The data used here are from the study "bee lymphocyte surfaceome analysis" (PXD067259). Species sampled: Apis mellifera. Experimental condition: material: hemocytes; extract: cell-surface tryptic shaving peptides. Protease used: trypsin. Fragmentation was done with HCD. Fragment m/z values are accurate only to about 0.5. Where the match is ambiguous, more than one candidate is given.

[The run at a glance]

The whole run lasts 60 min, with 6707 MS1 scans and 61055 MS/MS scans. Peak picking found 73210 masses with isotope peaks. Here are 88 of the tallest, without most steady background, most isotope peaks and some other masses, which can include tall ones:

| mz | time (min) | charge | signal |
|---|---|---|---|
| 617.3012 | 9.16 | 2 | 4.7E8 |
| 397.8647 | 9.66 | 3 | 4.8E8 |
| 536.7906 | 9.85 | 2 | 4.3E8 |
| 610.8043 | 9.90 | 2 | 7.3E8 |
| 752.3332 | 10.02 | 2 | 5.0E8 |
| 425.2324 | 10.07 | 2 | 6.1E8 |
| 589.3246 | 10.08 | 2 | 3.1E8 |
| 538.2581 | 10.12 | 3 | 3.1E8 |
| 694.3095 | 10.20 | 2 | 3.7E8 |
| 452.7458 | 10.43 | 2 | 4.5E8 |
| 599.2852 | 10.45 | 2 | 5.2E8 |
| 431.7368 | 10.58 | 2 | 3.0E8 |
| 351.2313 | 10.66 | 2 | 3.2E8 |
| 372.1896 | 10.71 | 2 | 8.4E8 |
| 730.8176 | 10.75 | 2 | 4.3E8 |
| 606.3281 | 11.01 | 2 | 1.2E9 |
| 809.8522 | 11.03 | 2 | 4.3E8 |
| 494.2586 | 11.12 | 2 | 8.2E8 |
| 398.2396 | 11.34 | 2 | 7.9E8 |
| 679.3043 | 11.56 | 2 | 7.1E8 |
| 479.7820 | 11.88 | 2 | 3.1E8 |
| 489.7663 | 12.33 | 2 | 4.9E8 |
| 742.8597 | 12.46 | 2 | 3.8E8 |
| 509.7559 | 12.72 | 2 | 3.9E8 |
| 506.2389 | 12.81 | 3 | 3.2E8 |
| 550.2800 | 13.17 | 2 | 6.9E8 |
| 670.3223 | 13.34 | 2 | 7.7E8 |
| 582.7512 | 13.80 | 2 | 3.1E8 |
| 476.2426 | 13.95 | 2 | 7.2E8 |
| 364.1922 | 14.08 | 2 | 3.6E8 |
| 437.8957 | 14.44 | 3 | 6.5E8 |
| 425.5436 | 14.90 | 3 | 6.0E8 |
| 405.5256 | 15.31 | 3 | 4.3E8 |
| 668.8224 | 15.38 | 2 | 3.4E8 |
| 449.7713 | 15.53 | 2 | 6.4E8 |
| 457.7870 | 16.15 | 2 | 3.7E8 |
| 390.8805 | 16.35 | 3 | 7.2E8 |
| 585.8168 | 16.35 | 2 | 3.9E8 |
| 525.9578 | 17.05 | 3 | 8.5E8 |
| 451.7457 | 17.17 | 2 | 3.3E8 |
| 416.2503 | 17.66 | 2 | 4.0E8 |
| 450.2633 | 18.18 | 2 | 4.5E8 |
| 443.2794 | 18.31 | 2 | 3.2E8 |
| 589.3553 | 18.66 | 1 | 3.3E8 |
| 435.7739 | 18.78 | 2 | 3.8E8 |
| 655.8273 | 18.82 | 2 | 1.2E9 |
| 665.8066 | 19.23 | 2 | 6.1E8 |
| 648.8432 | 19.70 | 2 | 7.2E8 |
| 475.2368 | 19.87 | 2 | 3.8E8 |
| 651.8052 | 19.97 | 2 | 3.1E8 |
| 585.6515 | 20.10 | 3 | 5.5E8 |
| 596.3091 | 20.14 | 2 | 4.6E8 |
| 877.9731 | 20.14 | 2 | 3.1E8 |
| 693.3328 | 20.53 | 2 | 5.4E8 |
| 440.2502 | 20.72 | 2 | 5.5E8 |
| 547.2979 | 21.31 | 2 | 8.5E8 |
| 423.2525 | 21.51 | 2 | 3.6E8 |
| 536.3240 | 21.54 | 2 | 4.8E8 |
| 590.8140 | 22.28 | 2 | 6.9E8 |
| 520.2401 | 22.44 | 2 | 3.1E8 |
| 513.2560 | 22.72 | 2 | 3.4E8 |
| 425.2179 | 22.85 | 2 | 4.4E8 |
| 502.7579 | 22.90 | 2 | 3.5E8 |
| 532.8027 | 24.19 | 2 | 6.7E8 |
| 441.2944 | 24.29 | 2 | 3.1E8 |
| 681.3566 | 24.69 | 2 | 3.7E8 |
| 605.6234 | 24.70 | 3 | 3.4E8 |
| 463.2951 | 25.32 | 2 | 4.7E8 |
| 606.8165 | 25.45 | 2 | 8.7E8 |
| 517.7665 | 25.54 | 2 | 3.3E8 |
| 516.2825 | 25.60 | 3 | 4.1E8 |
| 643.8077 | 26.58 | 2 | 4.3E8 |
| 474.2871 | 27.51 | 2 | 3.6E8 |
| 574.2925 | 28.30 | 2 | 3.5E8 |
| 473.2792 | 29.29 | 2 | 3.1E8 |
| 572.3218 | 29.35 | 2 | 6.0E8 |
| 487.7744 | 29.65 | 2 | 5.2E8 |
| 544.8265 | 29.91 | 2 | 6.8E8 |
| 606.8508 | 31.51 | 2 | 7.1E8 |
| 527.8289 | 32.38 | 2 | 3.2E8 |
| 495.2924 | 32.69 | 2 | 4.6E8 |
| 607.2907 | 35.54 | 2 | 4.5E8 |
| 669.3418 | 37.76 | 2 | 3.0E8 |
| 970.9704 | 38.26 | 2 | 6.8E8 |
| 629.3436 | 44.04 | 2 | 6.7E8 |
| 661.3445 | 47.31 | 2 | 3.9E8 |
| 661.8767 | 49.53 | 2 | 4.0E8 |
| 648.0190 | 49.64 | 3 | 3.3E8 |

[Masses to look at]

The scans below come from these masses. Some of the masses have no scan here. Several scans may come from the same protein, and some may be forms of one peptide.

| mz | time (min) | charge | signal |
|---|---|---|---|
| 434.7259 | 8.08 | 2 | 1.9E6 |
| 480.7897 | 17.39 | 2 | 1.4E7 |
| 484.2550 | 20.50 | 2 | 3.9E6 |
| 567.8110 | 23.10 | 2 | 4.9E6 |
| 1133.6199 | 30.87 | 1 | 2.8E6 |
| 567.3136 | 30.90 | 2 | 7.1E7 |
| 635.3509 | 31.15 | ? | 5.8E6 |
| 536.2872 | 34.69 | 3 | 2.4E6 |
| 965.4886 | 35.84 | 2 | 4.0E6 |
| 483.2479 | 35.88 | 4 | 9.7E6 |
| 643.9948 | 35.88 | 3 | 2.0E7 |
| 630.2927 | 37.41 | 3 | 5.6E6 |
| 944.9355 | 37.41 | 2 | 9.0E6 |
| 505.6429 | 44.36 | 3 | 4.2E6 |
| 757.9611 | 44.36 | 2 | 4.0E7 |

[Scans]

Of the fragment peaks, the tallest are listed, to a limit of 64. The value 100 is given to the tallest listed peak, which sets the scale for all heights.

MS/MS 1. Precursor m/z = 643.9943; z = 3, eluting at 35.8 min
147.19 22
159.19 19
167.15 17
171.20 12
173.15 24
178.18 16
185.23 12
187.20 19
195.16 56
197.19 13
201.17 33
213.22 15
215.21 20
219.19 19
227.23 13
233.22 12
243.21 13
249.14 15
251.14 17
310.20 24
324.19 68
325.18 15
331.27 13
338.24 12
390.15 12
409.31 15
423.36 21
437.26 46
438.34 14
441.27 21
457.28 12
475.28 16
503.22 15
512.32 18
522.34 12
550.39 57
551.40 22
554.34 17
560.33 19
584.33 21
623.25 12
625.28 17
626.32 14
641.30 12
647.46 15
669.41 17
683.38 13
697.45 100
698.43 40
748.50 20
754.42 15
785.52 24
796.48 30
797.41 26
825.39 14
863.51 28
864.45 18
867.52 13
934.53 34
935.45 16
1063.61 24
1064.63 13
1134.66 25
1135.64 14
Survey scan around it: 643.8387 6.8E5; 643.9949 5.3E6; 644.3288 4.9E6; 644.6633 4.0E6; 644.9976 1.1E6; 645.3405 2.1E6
Peak assignments: 147.19 [y1]; 310.20 [y2]; 423.36 [y3]; 560.33 [y4]; 647.46 [y5]; 748.50 [y6]; 863.51 [y7]; 934.53 [y8]; 1063.61 [y9]; 1134.66 [y10]; 195.16 [b2]; 324.19 [b3]; 437.26 [b4]; 219.19 [b4 2+]; 550.39 [b5]; 697.45 [b6]; 796.48 [b7]; 867.52 [b8]; 754.42 [b14 2+]; 167.15 [a2]; 409.31 [a4]; 522.34 [a5]; 669.41 [a6]; 438.34 [b4 isotope]; 551.40 [b5 isotope]; 698.43 [b6 isotope]; 864.45 [y7 isotope]; 935.45 [y8 isotope]; 1064.63 [y9 isotope]; 1135.64 [y10 isotope]
Plausible peptides: {"GHEILFVAEADTSHLYK": "secure, 99%"}

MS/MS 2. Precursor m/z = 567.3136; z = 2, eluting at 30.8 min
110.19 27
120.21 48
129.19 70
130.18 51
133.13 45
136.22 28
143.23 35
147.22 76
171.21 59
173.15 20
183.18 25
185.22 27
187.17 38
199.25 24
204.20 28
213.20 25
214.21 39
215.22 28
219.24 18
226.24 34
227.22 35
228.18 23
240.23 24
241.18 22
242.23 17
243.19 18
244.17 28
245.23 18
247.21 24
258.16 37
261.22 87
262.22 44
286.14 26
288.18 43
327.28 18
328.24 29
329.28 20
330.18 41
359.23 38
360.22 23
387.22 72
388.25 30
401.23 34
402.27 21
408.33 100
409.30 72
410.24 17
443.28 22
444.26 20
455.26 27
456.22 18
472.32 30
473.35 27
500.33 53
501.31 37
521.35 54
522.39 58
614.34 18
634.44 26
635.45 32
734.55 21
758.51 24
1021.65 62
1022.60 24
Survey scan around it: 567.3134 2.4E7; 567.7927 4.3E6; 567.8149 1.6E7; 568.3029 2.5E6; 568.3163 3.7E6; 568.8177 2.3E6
Peak assignments: 147.22 [y1]; 261.22 [y2]; 408.33 [y3]; 521.35 [y4]; 634.44 [y5]; 171.21 [b2]; 286.14 [b3]; 401.23 [b4]; 500.33 [b5]; 129.19 [y1-H2O]; 243.19 [y2-H2O]; 244.17 [y2-NH3]; 143.23 [a2]; 258.16 [a3]; 120.21 [Imm-F]
Plausible peptides: {"IGDDVIIFNK": "secure, 99%"}

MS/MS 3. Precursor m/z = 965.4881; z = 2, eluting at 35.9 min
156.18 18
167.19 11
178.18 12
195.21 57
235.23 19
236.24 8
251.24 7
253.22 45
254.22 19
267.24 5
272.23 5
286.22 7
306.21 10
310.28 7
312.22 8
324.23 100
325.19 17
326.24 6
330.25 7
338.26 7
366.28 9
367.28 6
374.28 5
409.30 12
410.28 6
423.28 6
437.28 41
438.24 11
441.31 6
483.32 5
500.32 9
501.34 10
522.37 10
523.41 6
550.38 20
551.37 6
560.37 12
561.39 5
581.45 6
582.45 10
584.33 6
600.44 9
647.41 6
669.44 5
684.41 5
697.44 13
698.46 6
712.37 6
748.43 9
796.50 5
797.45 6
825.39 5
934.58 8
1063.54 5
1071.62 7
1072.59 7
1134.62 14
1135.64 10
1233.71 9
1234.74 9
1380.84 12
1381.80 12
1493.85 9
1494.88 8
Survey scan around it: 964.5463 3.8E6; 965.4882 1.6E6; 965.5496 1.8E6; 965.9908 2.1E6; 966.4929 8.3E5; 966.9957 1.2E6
The same neutral mass as scan 1, at another charge and at about the same time. Shared peaks include that scan's y2, y3, y4, y5, y6, y8, y9 and y10.
Peak assignments: 310.28 [y2]; 423.28 [y3]; 560.37 [y4]; 647.41 [y5]; 748.43 [y6]; 934.58 [y8]; 1063.54 [y9]; 1134.62 [y10]; 1233.71 [y11]; 1380.84 [y12]; 1493.85 [y13]; 195.21 [b2]; 324.23 [b3]; 437.28 [b4]; 550.38 [b5]; 697.44 [b6]; 796.50 [b7]; 178.18 [b2-NH3]; 306.21 [b3-H2O]; 167.19 [a2]; 409.30 [a4]; 522.37 [a5]; 669.44 [a6]; 438.24 [b4 isotope]; 551.37 [b5 isotope]; 561.39 [y4 isotope]; 698.46 [b6 isotope]; 1135.64 [y10 isotope]; 1381.80 [y12 isotope]; 1494.88 [y13 isotope]
Plausible peptides: {"GHEILFVAEADTSHLYK": "secure, 99%"}

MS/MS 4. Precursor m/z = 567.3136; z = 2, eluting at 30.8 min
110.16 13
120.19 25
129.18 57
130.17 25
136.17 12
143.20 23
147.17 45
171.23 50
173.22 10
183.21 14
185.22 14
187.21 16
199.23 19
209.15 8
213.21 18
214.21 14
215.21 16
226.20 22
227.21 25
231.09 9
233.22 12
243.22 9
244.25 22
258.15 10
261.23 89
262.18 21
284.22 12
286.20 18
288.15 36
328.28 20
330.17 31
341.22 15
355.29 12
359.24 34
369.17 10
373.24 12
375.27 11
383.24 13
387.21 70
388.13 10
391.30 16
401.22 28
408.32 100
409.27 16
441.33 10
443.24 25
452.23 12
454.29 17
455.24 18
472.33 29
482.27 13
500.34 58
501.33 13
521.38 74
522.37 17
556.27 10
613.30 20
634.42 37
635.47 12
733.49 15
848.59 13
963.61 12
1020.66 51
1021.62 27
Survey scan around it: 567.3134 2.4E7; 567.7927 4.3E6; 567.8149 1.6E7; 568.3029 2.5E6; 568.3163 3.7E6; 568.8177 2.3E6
The same precursor as scan 2 and at about the same time. The peaks in common include scan 2's b3, b4, b5, y1, y2, y3, y4 and y5.
Peak assignments: 147.17 [y1]; 261.23 [y2]; 408.32 [y3]; 521.38 [y4]; 634.42 [y5]; 733.49 [y6]; 848.59 [y7]; 963.61 [y8]; 1020.66 [y9]; 171.23 [b2]; 286.20 [b3]; 401.22 [b4]; 500.34 [b5]; 613.30 [b6]; 129.18 [y1-H2O]; 243.22 [y2-H2O]; 391.30 [y3-NH3]; 383.24 [b4-H2O]; 482.27 [b5-H2O]; 143.20 [a2]; 258.15 [a3]; 373.24 [a4]; 472.33 [a5]; 120.19 [Imm-F]; 409.27 [y3 isotope]; 501.33 [b5 isotope]; 522.37 [y4 isotope]; 635.47 [y5 isotope]; 1021.62 [y9 isotope]
Plausible peptides: {"IGDDVIIFNK": "secure, 99%"}

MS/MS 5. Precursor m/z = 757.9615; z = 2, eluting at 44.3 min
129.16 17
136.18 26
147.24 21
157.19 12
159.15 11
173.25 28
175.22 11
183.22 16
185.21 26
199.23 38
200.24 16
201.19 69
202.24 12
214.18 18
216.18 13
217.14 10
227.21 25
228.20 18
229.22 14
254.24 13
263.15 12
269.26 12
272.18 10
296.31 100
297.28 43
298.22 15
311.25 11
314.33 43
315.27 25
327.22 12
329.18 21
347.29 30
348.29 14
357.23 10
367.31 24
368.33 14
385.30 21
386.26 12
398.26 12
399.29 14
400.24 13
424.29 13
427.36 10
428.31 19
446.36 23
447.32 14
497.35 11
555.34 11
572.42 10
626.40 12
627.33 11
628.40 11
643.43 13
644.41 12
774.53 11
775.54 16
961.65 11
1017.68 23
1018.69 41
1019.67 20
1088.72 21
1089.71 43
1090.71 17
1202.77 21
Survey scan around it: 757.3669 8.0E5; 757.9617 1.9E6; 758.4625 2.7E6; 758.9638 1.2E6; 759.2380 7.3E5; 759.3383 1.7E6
Peak assignments: 147.24 [y1]; 347.29 [y3]; 446.36 [y4]; 774.53 [y7]; 1017.68 [y10]; 1088.72 [y11]; 201.19 [b2]; 314.33 [b3]; 427.36 [b4]; 555.34 [b6]; 129.16 [y1-H2O]; 183.22 [b2-H2O]; 296.31 [b3-H2O]; 173.25 [a2]; 399.29 [a4]; 428.31 [y4-H2O or y8-H2O 2+]
Plausible peptides: {"ISIIAGSVTNIVTVK": "secure, 99%"}

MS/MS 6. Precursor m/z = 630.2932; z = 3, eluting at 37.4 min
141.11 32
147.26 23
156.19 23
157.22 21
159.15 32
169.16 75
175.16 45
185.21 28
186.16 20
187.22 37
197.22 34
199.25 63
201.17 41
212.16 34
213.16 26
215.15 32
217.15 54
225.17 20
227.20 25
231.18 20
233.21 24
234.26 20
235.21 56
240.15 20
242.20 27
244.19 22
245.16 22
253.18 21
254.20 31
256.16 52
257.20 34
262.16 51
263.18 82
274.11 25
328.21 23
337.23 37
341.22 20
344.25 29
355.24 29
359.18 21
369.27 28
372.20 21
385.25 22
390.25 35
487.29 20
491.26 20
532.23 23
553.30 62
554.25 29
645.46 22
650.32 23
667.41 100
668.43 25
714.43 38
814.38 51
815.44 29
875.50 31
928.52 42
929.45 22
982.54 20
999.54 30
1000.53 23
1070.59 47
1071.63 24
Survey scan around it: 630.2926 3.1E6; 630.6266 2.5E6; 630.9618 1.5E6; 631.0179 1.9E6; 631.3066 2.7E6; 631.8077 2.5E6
Peak assignments: 175.16 [y1]; 262.16 [y2]; 390.25 [y3]; 553.30 [y4]; 667.41 [y5]; 814.38 [y6]; 928.52 [y7]; 999.54 [y8]; 1070.59 [y9]; 263.18 [b2]; 491.26 [b4]; 244.19 [y2-H2O]; 372.20 [y3-H2O]; 235.21 [a2]; 650.32 [y12 2+ or y5-NH3]; 554.25 [y4 isotope]; 668.43 [y5 isotope]; 815.44 [y6 isotope]; 929.45 [y7 isotope]; 1000.53 [y8 isotope]; 1071.63 [y9 isotope]
Plausible peptides: {"FDMPVGTAAANFNYQSR": "secure, 99%"}

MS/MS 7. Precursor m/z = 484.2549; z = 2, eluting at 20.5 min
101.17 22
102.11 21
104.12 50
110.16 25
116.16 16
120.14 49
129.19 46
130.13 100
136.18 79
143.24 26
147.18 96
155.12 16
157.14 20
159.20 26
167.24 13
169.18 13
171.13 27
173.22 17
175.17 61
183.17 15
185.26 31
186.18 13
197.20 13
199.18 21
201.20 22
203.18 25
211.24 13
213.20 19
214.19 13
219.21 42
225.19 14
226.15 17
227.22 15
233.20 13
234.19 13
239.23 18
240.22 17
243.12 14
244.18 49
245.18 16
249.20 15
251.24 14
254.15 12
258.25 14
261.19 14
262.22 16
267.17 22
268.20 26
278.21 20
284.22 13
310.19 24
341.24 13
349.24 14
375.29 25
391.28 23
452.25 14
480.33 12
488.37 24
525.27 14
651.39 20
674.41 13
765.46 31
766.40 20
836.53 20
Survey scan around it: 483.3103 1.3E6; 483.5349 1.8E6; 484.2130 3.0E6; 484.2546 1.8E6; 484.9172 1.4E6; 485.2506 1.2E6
Peak assignments: 262.22 [y2]; 375.29 [y3]; 488.37 [y4]; 651.39 [y5]; 765.46 [y6]; 836.53 [y7]; 203.18 [b2]; 480.33 [b4]; 157.14 [y1-H2O]; 175.17 [y1 or a2]; 136.18 [Imm-Y]
Plausible peptides: {"MANYLLSR": "secure, 99%"}

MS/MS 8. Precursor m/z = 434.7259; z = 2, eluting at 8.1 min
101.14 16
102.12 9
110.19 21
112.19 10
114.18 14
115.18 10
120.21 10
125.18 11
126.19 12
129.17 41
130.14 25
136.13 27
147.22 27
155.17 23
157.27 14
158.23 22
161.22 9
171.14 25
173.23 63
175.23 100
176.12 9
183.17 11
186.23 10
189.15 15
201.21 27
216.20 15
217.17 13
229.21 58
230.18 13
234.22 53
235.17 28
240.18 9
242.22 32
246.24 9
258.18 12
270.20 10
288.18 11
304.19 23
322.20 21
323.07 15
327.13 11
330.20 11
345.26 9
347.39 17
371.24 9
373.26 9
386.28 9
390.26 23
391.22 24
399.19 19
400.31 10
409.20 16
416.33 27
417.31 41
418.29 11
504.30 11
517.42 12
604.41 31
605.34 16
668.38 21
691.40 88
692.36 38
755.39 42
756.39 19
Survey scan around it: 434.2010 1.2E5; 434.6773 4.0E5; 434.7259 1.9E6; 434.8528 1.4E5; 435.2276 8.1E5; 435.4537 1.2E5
Peak assignments: 147.22 [y1]; 234.22 [y2]; 347.39 [y3]; 668.38 [y6]; 755.39 [y7]; 201.21 [b2]; 288.18 [b3]; 129.17 [y1-H2O]; 216.20 [y2-H2O]; 183.17 [b2-H2O]; 270.20 [b3-H2O]; 504.30 [b5-H2O]; 173.23 [a2]; 417.31 [b4-H2O or y4-NH3]; 756.39 [y7 isotope]
Plausible peptides: {"LSSM(+15.99)SISK": "secure, 99%"}

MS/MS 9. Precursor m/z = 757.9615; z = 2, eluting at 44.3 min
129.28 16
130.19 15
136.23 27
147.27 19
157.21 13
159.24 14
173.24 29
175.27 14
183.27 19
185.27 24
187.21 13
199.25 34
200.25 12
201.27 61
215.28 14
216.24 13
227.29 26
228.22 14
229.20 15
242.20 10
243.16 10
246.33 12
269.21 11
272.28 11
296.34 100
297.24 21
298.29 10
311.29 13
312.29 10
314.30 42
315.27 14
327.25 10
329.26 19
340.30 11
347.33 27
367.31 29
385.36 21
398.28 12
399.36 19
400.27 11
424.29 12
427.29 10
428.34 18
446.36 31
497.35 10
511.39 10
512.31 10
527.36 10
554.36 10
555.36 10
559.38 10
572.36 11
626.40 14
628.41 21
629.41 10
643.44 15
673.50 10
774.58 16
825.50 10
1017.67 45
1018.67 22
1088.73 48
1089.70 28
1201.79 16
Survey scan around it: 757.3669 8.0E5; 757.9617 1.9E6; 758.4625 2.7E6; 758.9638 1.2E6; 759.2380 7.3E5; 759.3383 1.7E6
Same precursor as scan 5 and at about the same time. Shared peaks include scan 5's b4, b6, y1, y3, y4, y7, y10 and y11.
Peak assignments: 147.27 [y1]; 246.33 [y2]; 347.33 [y3]; 446.36 [y4]; 559.38 [y5]; 673.50 [y6]; 774.58 [y7]; 1017.67 [y10]; 1088.73 [y11]; 1201.79 [y12]; 201.27 [b2]; 314.30 [b3]; 427.29 [b4]; 555.36 [b6]; 129.28 [y1-H2O]; 229.20 [y2-NH3]; 329.26 [y3-H2O]; 183.27 [b2-H2O]; 296.34 [b3-H2O]; 173.24 [a2]; 399.36 [a4]; 527.36 [a6]; 428.34 [y4-H2O or y8-H2O 2+]; 1018.67 [y10 isotope]; 1089.70 [y11 isotope]
Plausible peptides: {"ISIIAGSVTNIVTVK": "secure, 99%"}

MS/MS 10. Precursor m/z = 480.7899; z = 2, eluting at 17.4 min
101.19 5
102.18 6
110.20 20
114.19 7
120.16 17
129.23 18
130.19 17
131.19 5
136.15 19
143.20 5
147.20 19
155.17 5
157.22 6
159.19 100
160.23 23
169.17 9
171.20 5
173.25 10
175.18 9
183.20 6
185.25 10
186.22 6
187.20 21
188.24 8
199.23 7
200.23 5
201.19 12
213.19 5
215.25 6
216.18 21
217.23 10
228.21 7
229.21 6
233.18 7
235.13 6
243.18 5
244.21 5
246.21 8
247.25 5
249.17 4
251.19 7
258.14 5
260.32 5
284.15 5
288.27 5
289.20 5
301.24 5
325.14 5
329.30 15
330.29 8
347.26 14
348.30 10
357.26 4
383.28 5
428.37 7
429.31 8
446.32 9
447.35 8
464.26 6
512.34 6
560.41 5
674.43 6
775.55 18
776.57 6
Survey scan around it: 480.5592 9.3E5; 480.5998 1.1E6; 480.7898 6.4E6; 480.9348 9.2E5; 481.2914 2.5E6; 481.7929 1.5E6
Against scan 5, this peptide measures about 554.34 Da lighter. The peaks in common include that scan's y1, y3 and y4.
Peak assignments: 147.20 [y1]; 246.21 [y2]; 347.26 [y3]; 446.32 [y4]; 187.20 [b2]; 288.27 [b3]; 228.21 [y2-H2O]; 329.30 [y3-H2O]; 429.31 [y4-NH3]; 169.17 [b2-H2O]; 159.19 [a2]
Plausible peptides: {"SVTNIVTVK": "secure, 99%"}

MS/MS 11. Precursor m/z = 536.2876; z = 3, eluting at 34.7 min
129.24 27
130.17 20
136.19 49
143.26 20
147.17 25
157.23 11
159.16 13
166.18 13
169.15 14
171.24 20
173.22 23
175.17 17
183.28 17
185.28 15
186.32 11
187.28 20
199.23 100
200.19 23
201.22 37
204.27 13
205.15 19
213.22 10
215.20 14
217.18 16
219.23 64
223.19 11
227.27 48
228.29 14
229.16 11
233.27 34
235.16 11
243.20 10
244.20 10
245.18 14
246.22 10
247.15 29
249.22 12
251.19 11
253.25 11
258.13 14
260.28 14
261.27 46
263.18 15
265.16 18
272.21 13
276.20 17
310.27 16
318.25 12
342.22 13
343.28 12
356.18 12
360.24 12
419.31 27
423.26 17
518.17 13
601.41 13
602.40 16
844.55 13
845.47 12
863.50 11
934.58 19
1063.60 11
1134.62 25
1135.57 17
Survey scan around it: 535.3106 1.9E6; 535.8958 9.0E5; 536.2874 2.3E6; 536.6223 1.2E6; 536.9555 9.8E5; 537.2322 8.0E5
Compared with scan 1, the neutral mass is about 323.12 Da lighter. Recurring here: that scan's y1, y2, y3, y7, y8, y9 and y10. Moved by the same mass: scan 1's b5 to 227.27 (b2 here).
Peak assignments: 147.17 [y1]; 310.27 [y2]; 423.26 [y3]; 863.50 [y7]; 934.58 [y8]; 1063.60 [y9]; 1134.62 [y10]; 227.27 [b2]; 199.23 [a2]; 136.19 [Imm-Y]; 1135.57 [y10 isotope]
Plausible peptides: {"ILFVAEADTSHLYK": "secure, 99%"}

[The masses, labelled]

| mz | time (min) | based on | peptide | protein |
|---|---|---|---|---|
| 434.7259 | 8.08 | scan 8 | LSSM(+15.99)SISK | Dolichyl-diphosphooligosaccharide--protein glycosyltransferase subunit 2 (A0A7M7LQ41) |
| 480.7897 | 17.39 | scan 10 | SVTNIVTVK | Dolichyl-diphosphooligosaccharide--protein glycosyltransferase subunit 2 (A0A7M7LQ41) |
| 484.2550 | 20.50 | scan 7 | MANYLLSR | Dolichyl-diphosphooligosaccharide--protein glycosyltransferase subunit 2 (A0A7M7LQ41) |
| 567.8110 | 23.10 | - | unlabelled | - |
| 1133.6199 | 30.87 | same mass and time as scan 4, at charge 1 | IGDDVIIFNK | Dolichyl-diphosphooligosaccharide--protein glycosyltransferase subunit 2 (A0A7M7LQ41) |
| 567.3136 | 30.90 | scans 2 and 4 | IGDDVIIFNK | Dolichyl-diphosphooligosaccharide--protein glycosyltransferase subunit 2 (A0A7M7LQ41) |
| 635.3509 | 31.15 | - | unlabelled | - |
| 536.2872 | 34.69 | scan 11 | ILFVAEADTSHLYK | Dolichyl-diphosphooligosaccharide--protein glycosyltransferase subunit 2 (A0A7M7LQ41) |
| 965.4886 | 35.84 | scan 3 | GHEILFVAEADTSHLYK | Dolichyl-diphosphooligosaccharide--protein glycosyltransferase subunit 2 (A0A7M7LQ41) |
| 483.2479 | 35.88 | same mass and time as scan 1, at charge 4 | GHEILFVAEADTSHLYK | Dolichyl-diphosphooligosaccharide--protein glycosyltransferase subunit 2 (A0A7M7LQ41) |
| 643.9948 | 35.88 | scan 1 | GHEILFVAEADTSHLYK | Dolichyl-diphosphooligosaccharide--protein glycosyltransferase subunit 2 (A0A7M7LQ41) |
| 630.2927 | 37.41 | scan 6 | FDMPVGTAAANFNYQSR | Dolichyl-diphosphooligosaccharide--protein glycosyltransferase subunit 2 (A0A7M7LQ41) |
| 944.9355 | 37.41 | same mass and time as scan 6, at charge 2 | FDMPVGTAAANFNYQSR | Dolichyl-diphosphooligosaccharide--protein glycosyltransferase subunit 2 (A0A7M7LQ41) |
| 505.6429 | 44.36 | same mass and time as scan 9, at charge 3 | ISIIAGSVTNIVTVK | Dolichyl-diphosphooligosaccharide--protein glycosyltransferase subunit 2 (A0A7M7LQ41) |
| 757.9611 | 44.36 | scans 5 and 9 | ISIIAGSVTNIVTVK | Dolichyl-diphosphooligosaccharide--protein glycosyltransferase subunit 2 (A0A7M7LQ41) |

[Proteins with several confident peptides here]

- Scans 1, 2, 3, 4, 5, 6, 7, 8, 9, 10 and 11: 8 peptides of Dolichyl-diphosphooligosaccharide--protein glycosyltransferase subunit 2 (LOC412045, A0A7M7LQ41). These scans cover residues 265-272, 344-353, 382-396, 466-473 and 478-511 of its 672 residues.